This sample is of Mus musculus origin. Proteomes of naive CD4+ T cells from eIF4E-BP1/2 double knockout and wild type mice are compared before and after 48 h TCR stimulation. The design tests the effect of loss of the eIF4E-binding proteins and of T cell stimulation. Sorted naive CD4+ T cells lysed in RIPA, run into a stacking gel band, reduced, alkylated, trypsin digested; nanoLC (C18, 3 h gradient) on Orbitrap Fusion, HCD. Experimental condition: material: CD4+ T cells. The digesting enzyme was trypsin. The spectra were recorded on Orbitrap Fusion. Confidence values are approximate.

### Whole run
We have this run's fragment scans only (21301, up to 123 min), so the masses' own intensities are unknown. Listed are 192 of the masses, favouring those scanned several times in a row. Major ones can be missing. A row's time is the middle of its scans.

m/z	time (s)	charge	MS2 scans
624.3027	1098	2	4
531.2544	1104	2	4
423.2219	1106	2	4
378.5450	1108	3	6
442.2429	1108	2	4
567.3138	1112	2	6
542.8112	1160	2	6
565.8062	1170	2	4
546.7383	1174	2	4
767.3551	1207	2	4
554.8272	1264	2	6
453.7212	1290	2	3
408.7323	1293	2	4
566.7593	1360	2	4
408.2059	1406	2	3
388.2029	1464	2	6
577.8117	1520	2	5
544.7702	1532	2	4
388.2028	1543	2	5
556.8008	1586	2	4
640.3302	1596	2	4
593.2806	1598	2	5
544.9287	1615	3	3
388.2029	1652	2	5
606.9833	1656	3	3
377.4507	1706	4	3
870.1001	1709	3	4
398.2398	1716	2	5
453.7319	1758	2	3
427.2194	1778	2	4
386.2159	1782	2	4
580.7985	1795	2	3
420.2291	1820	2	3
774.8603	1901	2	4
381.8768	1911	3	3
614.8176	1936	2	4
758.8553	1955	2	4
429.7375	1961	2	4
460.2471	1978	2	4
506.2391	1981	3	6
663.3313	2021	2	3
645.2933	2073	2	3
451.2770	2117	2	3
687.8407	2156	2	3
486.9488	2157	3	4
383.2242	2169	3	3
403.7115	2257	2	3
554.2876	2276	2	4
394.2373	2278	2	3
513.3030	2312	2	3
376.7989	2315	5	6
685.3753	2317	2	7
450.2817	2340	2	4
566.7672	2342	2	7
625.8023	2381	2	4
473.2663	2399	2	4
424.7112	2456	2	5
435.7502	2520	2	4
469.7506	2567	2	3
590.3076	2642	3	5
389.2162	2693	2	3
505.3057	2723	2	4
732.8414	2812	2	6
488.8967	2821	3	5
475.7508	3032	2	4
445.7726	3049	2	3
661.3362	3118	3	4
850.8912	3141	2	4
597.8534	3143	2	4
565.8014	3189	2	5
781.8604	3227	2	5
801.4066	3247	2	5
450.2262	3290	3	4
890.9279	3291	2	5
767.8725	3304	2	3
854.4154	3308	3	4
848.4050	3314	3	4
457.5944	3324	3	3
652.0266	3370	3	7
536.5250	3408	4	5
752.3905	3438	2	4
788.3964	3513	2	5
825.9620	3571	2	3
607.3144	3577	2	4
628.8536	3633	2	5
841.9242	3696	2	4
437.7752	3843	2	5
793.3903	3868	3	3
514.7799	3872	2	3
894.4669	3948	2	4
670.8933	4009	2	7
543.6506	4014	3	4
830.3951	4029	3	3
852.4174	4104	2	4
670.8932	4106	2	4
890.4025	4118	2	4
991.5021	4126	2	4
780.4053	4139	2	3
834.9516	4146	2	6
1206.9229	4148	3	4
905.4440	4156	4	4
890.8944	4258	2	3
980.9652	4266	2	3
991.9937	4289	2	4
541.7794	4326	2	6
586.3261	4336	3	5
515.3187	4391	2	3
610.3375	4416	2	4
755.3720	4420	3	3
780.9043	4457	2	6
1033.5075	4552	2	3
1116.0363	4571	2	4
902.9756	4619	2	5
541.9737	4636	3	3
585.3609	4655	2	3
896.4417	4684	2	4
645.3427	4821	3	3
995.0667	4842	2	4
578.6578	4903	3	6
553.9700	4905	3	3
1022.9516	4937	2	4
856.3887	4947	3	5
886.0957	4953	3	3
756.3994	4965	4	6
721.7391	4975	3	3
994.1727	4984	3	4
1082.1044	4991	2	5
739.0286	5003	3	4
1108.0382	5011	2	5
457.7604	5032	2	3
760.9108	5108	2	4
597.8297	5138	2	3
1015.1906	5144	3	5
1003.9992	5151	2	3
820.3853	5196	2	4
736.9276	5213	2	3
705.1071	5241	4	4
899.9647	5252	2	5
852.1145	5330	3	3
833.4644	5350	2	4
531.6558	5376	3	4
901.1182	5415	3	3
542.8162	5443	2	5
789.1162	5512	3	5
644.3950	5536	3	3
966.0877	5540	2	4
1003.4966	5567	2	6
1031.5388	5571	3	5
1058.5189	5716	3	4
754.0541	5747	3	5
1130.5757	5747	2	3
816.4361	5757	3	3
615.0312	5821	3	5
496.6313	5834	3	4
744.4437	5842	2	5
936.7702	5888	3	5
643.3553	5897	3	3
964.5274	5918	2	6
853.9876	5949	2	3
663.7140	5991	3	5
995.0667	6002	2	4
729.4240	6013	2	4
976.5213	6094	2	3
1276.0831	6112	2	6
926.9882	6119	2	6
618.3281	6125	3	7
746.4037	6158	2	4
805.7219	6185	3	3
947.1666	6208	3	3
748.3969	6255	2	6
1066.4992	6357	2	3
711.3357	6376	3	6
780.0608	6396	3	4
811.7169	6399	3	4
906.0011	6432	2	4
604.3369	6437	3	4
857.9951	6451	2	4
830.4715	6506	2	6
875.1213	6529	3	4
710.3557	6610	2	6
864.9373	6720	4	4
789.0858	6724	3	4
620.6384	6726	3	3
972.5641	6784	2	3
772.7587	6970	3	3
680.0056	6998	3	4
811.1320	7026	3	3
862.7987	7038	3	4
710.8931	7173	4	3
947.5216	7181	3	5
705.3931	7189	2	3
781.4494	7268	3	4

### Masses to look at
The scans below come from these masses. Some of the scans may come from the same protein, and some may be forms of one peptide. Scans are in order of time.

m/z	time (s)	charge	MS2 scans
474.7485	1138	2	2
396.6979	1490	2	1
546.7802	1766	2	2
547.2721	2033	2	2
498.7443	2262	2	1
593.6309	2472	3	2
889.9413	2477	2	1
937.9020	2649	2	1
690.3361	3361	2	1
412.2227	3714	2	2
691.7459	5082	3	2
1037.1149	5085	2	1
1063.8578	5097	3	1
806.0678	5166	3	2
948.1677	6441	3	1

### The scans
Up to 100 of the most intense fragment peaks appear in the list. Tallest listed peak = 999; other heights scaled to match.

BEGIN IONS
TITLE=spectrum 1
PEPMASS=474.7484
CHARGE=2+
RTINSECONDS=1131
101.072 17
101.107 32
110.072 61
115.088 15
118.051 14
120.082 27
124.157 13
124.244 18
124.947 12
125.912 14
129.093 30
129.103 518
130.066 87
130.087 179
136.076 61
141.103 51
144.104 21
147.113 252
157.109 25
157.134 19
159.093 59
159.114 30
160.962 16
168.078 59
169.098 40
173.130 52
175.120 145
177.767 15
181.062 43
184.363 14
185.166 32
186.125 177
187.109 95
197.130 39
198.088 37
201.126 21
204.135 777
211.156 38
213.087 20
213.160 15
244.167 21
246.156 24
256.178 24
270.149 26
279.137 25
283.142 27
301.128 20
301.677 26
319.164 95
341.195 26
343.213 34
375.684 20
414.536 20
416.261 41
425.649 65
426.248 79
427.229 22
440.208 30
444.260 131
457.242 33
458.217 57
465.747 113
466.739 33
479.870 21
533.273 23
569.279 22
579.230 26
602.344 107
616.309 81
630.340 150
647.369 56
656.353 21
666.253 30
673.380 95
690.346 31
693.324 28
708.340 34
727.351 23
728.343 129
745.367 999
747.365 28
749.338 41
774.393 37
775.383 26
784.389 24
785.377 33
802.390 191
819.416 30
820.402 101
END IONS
Peptide matches:
1) RVSTWDGK - confident, 99%
Peak assignments:
101.107	imm K
129.103	y1-H2O
130.087	y1-NH3
147.113	y1
159.093	imm W
186.125	y2-H2O
187.109	y2-NH3
204.135	y2
256.178	b2
319.164	y3
343.213	b3
416.261	a4
426.248	b4-H2O
427.229	b4-NH3
444.260	b4
465.747	parent-H2O^2
602.344	a5
630.340	b5
693.324	y6
727.351	b6-H2O
728.343	b6-NH3
745.367	b6
774.393	a7
802.390	b7

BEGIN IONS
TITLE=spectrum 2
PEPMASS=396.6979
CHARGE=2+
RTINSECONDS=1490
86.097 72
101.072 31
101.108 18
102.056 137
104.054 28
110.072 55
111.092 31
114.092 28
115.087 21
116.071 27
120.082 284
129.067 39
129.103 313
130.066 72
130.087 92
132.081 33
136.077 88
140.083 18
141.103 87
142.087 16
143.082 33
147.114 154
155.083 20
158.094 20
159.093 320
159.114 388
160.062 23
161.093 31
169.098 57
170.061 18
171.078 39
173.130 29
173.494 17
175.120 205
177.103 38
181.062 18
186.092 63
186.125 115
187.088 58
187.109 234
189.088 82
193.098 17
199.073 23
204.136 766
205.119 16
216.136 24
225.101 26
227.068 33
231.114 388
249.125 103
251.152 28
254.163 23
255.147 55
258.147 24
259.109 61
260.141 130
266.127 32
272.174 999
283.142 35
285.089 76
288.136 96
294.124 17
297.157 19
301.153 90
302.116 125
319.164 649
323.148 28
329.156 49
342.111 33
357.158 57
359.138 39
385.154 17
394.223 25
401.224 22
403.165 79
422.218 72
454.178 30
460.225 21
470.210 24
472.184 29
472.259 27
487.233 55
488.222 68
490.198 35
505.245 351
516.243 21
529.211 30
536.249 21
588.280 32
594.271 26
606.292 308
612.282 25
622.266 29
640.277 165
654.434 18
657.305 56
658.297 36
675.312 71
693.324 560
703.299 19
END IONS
Compared with scan 1, the neutral mass is about 156.10 Da lighter. Shared peaks include scan 1's y1, y2, y3 and y6. Moved by the same mass: scan 1's b3 to 187.109 (b2 here).
Peptide matches:
1) VSTWDGK - confident, 99%
Peak assignments:
101.108	imm K
129.103	y1-H2O
130.087	y1-NH3
147.114	y1
159.093	imm W
159.114	a2
161.093	ST-CO internal
169.098	b2-H2O
171.078	ST-H2O internal
186.125	y2-H2O
187.109	b2
189.088	ST internal
204.136	y2
260.141	TW-CO internal
288.136	TW internal
301.153	y3-H2O
302.116	WD internal
319.164	y3
359.138	WDG internal
385.154	TWD-H2O internal
403.165	TWD internal
487.233	y4-H2O
488.222	y4-NH3
490.198	STWD internal
505.245	y4
588.280	y5-H2O
606.292	y5
675.312	y6-H2O
693.324	y6

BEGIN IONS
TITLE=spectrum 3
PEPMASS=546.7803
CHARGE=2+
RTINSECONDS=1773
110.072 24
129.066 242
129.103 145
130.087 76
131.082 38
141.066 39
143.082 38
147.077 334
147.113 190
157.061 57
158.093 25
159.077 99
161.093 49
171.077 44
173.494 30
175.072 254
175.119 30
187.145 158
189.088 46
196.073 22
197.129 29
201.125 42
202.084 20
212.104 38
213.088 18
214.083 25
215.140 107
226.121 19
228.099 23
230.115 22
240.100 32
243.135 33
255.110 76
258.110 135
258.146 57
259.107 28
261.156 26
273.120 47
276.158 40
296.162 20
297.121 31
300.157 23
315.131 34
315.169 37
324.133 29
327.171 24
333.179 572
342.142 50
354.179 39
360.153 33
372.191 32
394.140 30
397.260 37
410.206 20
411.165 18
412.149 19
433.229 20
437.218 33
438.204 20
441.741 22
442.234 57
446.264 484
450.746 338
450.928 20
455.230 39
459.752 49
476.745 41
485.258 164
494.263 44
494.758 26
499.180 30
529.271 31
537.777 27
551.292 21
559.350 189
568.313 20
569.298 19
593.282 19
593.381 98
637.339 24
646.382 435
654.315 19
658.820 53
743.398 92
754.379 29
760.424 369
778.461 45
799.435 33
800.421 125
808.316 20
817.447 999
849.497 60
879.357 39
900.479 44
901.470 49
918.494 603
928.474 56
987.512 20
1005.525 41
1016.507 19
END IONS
Peptide matches:
1) SSTGNSILGEK - confident, 99%
Peak assignments:
129.103	y1-H2O
130.087	y1-NH3
131.082	TG-CO internal
141.066	TG-H2O internal
147.077	a2
147.113	y1
157.061	b2-H2O
159.077	TG internal
161.093	ST-CO internal
171.077	ST-H2O internal
175.072	b2
189.088	ST internal
201.125	SI internal
202.084	NS internal
255.110	TGN-H2O internal
258.110	b3-H2O
258.146	y2-H2O
259.107	GNS internal
273.120	TGN internal
276.158	y2
300.157	LGE internal
315.131	b4-H2O
315.169	y3-H2O
333.179	y3
360.153	STGN internal
372.191	GNSI internal
446.264	y4
450.746	y9-H2O^2
459.752	y9^2
494.263	y10-H2O^2
494.758	y10-NH3^2
537.777	parent-H2O^2
559.350	y5
646.382	y6
743.398	y7-NH3
760.424	y7
799.435	y8-H2O
800.421	y8-NH3
817.447	y8
900.479	y9-H2O
901.470	y9-NH3
918.494	y9
987.512	y10-H2O
1005.525	y10

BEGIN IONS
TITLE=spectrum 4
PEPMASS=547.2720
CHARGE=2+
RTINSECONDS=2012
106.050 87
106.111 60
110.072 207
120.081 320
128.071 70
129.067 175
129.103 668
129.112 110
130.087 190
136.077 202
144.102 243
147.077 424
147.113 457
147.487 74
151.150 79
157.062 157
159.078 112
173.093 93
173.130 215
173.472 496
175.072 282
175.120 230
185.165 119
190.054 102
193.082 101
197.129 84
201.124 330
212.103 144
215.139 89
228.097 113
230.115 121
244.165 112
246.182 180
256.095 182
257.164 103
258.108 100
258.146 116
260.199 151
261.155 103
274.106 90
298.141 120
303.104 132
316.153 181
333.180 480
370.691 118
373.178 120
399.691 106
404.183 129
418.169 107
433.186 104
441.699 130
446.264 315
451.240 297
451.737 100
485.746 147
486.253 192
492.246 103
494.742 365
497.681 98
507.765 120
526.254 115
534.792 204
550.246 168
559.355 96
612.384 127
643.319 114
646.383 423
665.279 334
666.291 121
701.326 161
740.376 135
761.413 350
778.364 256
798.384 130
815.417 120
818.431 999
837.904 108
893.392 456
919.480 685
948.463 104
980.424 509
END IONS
Against scan 3, the neutral mass is about 0.98 Da heavier. The peaks in common include that scan's b2, y1, y3, y4, y5 and y6. Moved by the same mass: scan 3's y7 to 761.413, y8 to 818.431, y9 to 919.480.
Peptide matches:
1) SSTGN[Deamidated]SILGEK - confident, 99%
Peak assignments:
129.103	y1-H2O
130.087	y1-NH3
147.077	a2
147.113	y1
157.062	b2-H2O
175.072	b2
256.095	TGN[Deamidated]-H2O internal
258.108	b3-H2O
258.146	y2-H2O
274.106	TGN[Deamidated] internal
316.153	y3-NH3
333.180	y3
446.264	y4
451.240	y9-H2O^2
559.355	y5
646.383	y6
761.413	y7
818.431	y8
919.480	y9

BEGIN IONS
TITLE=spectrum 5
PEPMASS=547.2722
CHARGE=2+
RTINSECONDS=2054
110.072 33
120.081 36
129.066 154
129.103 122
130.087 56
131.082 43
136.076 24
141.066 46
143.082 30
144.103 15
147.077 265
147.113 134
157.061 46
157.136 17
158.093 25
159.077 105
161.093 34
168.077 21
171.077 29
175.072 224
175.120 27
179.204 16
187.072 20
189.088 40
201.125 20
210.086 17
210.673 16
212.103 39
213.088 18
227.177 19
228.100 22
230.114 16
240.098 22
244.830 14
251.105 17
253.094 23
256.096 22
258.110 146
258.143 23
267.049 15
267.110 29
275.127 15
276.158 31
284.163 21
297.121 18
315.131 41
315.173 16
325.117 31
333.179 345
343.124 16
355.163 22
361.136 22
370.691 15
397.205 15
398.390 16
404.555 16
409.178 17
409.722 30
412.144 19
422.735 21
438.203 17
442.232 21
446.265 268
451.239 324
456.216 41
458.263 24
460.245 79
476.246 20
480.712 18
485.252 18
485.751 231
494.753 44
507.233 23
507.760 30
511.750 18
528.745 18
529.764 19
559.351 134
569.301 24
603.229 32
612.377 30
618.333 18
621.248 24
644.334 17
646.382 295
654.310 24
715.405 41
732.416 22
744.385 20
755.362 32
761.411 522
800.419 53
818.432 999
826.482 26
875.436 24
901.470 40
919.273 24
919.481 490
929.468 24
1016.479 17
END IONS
Same precursor as scan 4. Shared peaks include scan 4's y1, y3, y4, y5, y6, y7, y8 and y9.
Peptide matches:
1) SSTGN[Deamidated]SILGEK - confident, 99%
Peak assignments:
129.103	y1-H2O
130.087	y1-NH3
131.082	TG-CO internal
141.066	TG-H2O internal
147.077	a2
147.113	y1
157.061	b2-H2O
159.077	TG internal
161.093	ST-CO internal
171.077	ST-H2O internal
175.072	b2
187.072	GE internal
189.088	ST internal
201.125	SI internal
227.177	IL internal
258.110	b3-H2O
276.158	y2
315.131	b4-H2O
315.173	y3-H2O
333.179	y3
361.136	STGN[Deamidated] internal
409.722	y8^2
446.265	y4
451.239	y9-H2O^2
460.245	y9^2
494.753	y10-H2O^2
559.351	y5
646.382	y6
744.385	y7-NH3
761.411	y7
800.419	y8-H2O
818.432	y8
901.470	y9-H2O
919.481	y9

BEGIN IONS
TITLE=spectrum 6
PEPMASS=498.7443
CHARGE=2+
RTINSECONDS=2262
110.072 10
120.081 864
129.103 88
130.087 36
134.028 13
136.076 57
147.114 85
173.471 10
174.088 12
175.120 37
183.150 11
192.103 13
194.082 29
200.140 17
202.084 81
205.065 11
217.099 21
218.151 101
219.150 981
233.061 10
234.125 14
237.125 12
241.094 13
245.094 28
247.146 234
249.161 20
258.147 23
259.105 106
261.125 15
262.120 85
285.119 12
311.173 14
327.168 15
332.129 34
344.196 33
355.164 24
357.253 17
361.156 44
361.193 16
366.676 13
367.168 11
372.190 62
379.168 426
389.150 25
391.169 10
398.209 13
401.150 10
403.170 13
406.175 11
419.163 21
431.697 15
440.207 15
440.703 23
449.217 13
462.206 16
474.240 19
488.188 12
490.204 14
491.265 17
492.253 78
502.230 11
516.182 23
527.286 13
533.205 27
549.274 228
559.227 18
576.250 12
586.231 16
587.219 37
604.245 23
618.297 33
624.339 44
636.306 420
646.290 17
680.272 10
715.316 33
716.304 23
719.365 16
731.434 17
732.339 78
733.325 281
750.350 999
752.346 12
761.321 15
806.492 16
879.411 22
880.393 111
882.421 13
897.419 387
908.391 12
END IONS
Peptide matches:
1) VFNSGIC[Carboxymethyl]AK - confident, 99%
Peak assignments:
120.081	imm F
129.103	y1-H2O
130.087	y1-NH3
147.114	y1
174.088	NS-CO internal
200.140	y2-H2O
202.084	NS internal
205.065	C[Carboxymethyl]A-CO internal
218.151	y2
219.150	a2
233.061	C[Carboxymethyl]A internal
234.125	FN-CO internal
241.094	NSG-H2O internal
247.146	b2
258.147	SGI internal
259.105	NSG internal
262.120	FN internal
332.129	GIC[Carboxymethyl] internal
361.156	y3-H2O
361.193	b3
366.676	y7-H2O^2
367.168	y7-NH3^2
372.190	NSGI internal
379.168	y3
403.170	GIC[Carboxymethyl]A internal
406.175	FNSG internal
419.163	SGIC[Carboxymethyl] internal
440.207	y8-H2O^2
440.703	y8-NH3^2
449.217	y8^2
474.240	y4-H2O
492.253	y4
549.274	y5
618.297	y6-H2O
636.306	y6
732.339	y7-H2O
733.325	y7-NH3
750.350	y7
879.411	y8-H2O
880.393	y8-NH3
897.419	y8

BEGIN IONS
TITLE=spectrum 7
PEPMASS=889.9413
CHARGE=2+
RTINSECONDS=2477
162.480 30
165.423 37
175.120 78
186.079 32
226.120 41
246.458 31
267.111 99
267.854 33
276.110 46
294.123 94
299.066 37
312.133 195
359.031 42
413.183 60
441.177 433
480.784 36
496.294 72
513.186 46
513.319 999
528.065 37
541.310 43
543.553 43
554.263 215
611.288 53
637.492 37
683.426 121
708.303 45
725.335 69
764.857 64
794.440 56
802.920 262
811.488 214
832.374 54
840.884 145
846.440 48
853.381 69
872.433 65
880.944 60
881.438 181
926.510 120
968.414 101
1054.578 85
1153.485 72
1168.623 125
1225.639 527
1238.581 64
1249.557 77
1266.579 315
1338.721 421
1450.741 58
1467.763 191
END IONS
Peptide matches:
1) SSHELGNQDQGIPQLR - confident, 99%
Peak assignments:
175.120	y1
226.120	PQ internal
267.111	HE internal
294.123	b3-H2O
312.133	b3
413.183	a4
441.177	b4
496.294	y4-NH3
513.319	y4
554.263	b5
611.288	b6
683.426	y6
708.303	b7-NH3
725.335	b7
802.920	y14^2
811.488	y7
846.440	y15^2
853.381	b8
880.944	parent-H2O^2
881.438	parent-NH3^2
926.510	y8
968.414	b9
1054.578	y9
1153.485	b11
1168.623	y10
1225.639	y11
1238.581	a12
1249.557	b12-NH3
1266.579	b12
1338.721	y12
1450.741	y13-NH3
1467.763	y13

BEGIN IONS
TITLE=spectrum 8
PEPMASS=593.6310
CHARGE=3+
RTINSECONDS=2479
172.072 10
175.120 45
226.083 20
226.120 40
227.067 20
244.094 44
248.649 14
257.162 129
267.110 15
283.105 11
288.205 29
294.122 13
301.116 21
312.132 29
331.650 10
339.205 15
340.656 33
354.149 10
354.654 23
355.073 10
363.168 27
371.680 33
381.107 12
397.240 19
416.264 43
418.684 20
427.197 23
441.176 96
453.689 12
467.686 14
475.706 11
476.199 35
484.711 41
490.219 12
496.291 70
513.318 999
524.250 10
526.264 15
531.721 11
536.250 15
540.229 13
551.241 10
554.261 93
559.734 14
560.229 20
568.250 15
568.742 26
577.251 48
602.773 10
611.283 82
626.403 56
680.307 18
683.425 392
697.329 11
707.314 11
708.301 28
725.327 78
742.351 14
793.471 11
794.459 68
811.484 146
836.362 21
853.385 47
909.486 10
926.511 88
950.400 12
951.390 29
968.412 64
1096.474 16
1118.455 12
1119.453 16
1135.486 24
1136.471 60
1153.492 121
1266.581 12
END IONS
The same neutral mass as scan 7, at another charge and at about the same time. Recurring here: scan 7's b9, b11, b12, y1, y4, y6, y7 and y8.
Peptide matches:
1) SSHELGNQDQGIPQLR - confident, 99%
Peak assignments:
172.072	GN internal
175.120	y1
226.120	PQ internal
244.094	QD internal
248.649	y4-NH3^2
257.162	y4^2
267.110	HE internal
288.205	y2
294.122	b3-H2O
301.116	DQG internal
312.132	b3
339.205	IPQ internal
354.654	b7-NH3^2
363.168	b7^2
416.264	y3
418.684	b8-NH3^2
427.197	b8^2
441.176	b4
475.706	b9-H2O^2
476.199	b9-NH3^2
484.711	b9^2
496.291	y4-NH3
513.318	y4
526.264	a5
536.250	b5-H2O
540.229	b10-NH3^2
554.261	b5
568.250	b11-H2O^2
568.742	b11-NH3^2
577.251	b11^2
611.283	b6
626.403	y5
683.425	y6
697.329	a7
707.314	b7-H2O
708.301	b7-NH3
725.327	b7
794.459	y7-NH3
811.484	y7
836.362	b8-NH3
853.385	b8
909.486	y8-NH3
926.511	y8
950.400	b9-H2O
951.390	b9-NH3
968.412	b9
1096.474	b10
1135.486	b11-H2O
1136.471	b11-NH3
1153.492	b11
1266.581	b12

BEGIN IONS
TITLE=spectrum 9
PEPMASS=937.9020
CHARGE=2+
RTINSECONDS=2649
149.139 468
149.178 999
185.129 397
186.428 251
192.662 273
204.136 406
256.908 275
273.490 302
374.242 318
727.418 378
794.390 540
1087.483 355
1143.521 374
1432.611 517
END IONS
Peptide matches:
1) IAEESDSGEYSC[Carboxymethyl]TAGIGK - fairly confident, 90%
Peak assignments:
185.129	b2
204.136	y2
374.242	y4
1432.611	y14

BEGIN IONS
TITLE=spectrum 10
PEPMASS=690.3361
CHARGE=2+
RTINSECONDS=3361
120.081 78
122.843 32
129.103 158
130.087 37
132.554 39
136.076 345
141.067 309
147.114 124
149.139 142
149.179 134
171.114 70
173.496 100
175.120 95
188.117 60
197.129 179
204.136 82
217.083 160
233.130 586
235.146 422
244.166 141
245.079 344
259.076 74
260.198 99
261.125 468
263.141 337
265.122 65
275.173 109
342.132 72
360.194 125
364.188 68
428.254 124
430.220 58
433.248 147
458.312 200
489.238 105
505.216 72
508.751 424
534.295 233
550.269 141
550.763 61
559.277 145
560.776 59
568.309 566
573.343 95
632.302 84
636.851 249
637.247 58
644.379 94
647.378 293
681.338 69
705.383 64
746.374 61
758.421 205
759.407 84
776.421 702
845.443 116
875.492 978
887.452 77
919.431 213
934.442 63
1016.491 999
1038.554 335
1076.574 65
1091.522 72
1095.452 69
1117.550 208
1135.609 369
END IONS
Peptide matches:
1) VYTPC[Carboxymethyl]NADIGLR - confident, 99%
Peak assignments:
136.076	imm Y
175.120	y1
235.146	a2
263.141	b2
364.188	b3
458.312	y4
508.751	y9^2
550.269	y10-H2O^2
550.763	y10-NH3^2
559.277	y10^2
573.343	y5
632.302	y11-NH3^2
644.379	y6
681.338	parent-H2O^2
758.421	y7
919.431	y8
1016.491	y9
1117.550	y10

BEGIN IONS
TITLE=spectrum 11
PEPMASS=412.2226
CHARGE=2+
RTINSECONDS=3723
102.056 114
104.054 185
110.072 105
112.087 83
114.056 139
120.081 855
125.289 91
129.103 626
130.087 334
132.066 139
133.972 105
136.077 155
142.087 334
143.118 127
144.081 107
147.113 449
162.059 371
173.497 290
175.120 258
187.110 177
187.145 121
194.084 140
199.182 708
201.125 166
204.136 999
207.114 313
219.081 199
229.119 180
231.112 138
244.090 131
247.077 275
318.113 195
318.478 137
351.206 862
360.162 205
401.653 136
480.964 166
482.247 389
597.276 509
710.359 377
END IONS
Peptide matches:
1) ILDMFGK - confident, 98%
Peak assignments:
104.054	imm M
120.081	imm F
129.103	y1-H2O
130.087	y1-NH3
147.113	y1
187.110	y2-NH3
199.182	a2
201.125	LD-CO internal
204.136	y2
219.081	DM-CO internal
229.119	LD internal
247.077	DM internal
351.206	y3
360.162	LDM internal
482.247	y4
597.276	y5
710.359	y6

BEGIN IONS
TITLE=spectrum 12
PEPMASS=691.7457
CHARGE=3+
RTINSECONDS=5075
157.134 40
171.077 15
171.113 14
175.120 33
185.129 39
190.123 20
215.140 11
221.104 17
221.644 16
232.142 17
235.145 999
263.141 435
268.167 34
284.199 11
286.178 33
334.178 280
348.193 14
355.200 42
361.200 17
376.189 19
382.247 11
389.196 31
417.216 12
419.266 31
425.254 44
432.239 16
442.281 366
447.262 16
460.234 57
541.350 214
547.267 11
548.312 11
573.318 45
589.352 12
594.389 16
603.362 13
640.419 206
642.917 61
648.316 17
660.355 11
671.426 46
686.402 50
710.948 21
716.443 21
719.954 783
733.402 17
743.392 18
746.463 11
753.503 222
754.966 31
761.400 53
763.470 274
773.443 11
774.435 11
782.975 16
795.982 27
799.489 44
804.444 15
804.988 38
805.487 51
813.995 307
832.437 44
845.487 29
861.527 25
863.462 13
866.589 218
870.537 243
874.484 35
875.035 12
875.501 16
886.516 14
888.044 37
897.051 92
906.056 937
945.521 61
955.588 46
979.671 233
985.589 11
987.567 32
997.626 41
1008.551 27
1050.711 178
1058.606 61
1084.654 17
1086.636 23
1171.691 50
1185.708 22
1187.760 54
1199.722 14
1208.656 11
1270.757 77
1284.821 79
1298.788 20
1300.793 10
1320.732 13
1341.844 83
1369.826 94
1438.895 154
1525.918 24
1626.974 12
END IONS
Peptide matches:
1) YVALTSPGPHALLLVVPLGR - confident, 99%
Peak assignments:
157.134	AL-CO internal
171.113	VA internal
175.120	y1
185.129	AL internal
215.140	LT internal
221.644	y4^2
232.142	y2
235.145	a2
263.141	b2
268.167	PLG internal
284.199	VAL internal
286.178	ALT internal
334.178	b3
389.196	PGPH internal
419.266	a4
425.254	y4-NH3
442.281	y4
447.262	b4
460.234	PGPHA internal
541.350	y5
548.312	b5
573.318	PGPHAL internal
594.389	y11^2
640.419	y6
642.917	y12^2
671.426	y13^2
719.954	y14^2
753.503	y7
763.470	y15^2
804.988	y16-H2O^2
805.487	y16-NH3^2
813.995	y16^2
861.527	y17-H2O^2
866.589	y8
870.537	y17^2
897.051	y18-H2O^2
906.056	y18^2
955.588	y19^2
979.671	y9
1050.711	y10
1187.760	y11
1284.821	y12
1320.732	b13
1341.844	y13
1438.895	y14
1626.974	y16

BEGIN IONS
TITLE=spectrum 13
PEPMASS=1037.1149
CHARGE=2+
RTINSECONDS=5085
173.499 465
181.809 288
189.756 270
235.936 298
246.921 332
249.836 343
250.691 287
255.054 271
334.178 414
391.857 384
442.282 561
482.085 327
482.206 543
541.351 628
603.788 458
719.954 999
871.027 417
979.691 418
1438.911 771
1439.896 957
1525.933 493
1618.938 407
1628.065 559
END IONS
The same neutral mass as scan 12, at another charge and at about the same time. The peaks in common include scan 12's b3, y4, y5, y14 and y14^2.
Peptide matches:
1) YVALTSPGPHALLLVVPLGR - fairly confident, 90%
Peak assignments:
334.178	b3
442.282	y4
541.351	y5
719.954	y14^2
1438.911	y14
1525.933	y15

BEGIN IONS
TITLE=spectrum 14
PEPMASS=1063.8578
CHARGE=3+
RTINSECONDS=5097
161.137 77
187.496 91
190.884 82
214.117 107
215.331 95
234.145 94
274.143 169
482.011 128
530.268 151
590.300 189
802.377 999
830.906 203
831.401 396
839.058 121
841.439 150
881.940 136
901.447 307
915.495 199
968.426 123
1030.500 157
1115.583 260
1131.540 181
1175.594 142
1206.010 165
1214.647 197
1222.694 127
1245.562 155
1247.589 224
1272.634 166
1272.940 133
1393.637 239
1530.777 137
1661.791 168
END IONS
Peptide matches:
1) VSTWDGKELVVVDTPGIFDTEVPDADTQR - fairly confident, 90%
Peak assignments:
530.268	PGIFD internal
590.300	y5
802.377	y7
830.906	y15^2
831.401	y15^2+i
901.447	y8
1030.500	y9
1115.583	b10
1131.540	y10
1214.647	b11
1393.637	y12

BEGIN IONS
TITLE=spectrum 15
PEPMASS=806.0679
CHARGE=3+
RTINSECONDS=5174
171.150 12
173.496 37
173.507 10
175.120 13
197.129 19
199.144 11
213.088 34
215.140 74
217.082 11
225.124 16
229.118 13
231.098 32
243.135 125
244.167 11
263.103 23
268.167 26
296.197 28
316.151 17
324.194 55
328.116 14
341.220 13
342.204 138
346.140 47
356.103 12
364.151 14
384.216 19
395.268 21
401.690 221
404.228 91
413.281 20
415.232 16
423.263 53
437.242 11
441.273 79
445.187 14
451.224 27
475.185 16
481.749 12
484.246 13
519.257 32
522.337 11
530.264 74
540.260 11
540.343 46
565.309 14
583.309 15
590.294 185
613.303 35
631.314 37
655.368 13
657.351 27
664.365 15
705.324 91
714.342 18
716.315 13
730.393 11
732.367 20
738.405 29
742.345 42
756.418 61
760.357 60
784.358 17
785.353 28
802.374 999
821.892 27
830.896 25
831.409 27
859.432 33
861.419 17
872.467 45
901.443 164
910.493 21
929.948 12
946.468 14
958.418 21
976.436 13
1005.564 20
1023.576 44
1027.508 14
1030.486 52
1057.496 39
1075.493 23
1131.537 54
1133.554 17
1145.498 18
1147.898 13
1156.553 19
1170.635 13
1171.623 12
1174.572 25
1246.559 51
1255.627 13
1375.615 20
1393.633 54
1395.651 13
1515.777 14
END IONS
Compared with scan 14, the neutral mass is about 773.37 Da lighter. Recurring here: scan 14's y5, y7, y8, y9, y10, y12 and y15^2. Moved by the same mass: scan 14's b10 to 342.204 (b3 here), b11 to 441.273 (b4 here).
Peptide matches:
1) ELVVVDTPGIFDTEVPDADTQR - confident, 99%
Peak assignments:
171.150	VV-CO internal
175.120	y1
197.129	VP internal
199.144	VV internal
213.088	PD internal
215.140	a2
217.082	DT internal
225.124	b2-H2O
229.118	EV internal
231.098	TE internal
243.135	b2
263.103	FD internal
268.167	PGI internal
316.151	VDT internal
324.194	b3-H2O
342.204	b3
346.140	FDT-H2O internal
364.151	FDT internal
401.690	y7^2
404.228	y3
413.281	a4
423.263	b4-H2O
441.273	b4
451.224	y8^2
519.257	y4
522.337	b5-H2O
530.264	PGIFD internal
540.343	b5
590.294	y5
631.314	PGIFDT internal
655.368	b6
705.324	y6
738.405	b7-H2O
756.418	b7
784.358	y7-H2O
785.353	y7-NH3
802.374	y7
821.892	y15-H2O^2
830.896	y15^2
901.443	y8
910.493	b9
1005.564	b10-H2O
1023.576	b10
1030.486	y9
1131.537	y10
1246.559	y11
1375.615	y12-H2O
1393.633	y12
1515.777	b14

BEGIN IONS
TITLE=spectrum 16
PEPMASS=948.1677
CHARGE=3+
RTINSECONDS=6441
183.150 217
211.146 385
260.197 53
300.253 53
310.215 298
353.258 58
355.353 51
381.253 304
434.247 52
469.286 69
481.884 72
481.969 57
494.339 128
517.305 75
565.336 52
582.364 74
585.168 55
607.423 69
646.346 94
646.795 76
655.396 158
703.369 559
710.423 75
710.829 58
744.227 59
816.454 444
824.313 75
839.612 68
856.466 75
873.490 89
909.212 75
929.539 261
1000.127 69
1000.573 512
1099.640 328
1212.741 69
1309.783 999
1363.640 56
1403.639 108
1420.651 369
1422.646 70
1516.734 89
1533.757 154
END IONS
Peptide matches:
1) LLNQLQYC[Carboxymethyl]EEAGIPLVAIIGEQELK - confident, 99%
Peak assignments:
183.150	IP-CO internal
211.146	IP internal
260.197	y2
310.215	PLV internal
381.253	GIPL internal
469.286	b4
494.339	PLVAI internal
517.305	y4
565.336	b5-NH3
582.364	b5
607.423	PLVAII internal
646.346	y5
655.396	y12^2
703.369	y6
710.423	b6
816.454	y7
856.466	b7-NH3
873.490	b7
929.539	y8
1000.573	y9
1099.640	y10
1212.741	y11
1309.783	y12
1363.640	b11
1403.639	b12-NH3
1420.651	b12
1516.734	b13-NH3
1533.757	b13

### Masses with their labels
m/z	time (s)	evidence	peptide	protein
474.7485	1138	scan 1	RVSTWDGK	Gimap4
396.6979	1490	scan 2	VSTWDGK	Gimap4
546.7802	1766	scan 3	SSTGNSILGEK	Gimap4
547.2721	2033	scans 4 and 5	SSTGN[Deamidated]SILGEK	Gimap4
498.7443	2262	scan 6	VFNSGIC[Carboxymethyl]AK	Gimap4
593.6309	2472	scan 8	SSHELGNQDQGIPQLR	Gimap4
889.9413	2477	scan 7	SSHELGNQDQGIPQLR	Gimap4
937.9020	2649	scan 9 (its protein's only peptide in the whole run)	IAEESDSGEYSC[Carboxymethyl]TAGIGK	Pecam1 (rests on one peptide)
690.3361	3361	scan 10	VYTPC[Carboxymethyl]NADIGLR	Pde12
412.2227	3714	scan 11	ILDMFGK	Gimap4
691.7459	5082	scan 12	YVALTSPGPHALLLVVPLGR	Gimap4
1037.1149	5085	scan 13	YVALTSPGPHALLLVVPLGR	Gimap4
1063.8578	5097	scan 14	VSTWDGKELVVVDTPGIFDTEVPDADTQR	Gimap4
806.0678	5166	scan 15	ELVVVDTPGIFDTEVPDADTQR	Gimap4
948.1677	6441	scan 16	LLNQLQYC[Carboxymethyl]EEAGIPLVAIIGEQELK	Hars1

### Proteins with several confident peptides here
- Scans 1, 2, 3, 4, 5, 6, 7, 8, 11, 12, 13, 14 and 15: 9 peptides of GTPase IMAP family member 4 (Gimap4, Q99JY3). These scans cover residues 17-32, 44-63, 72-101, 106-125 and 137-143 of its 328 residues.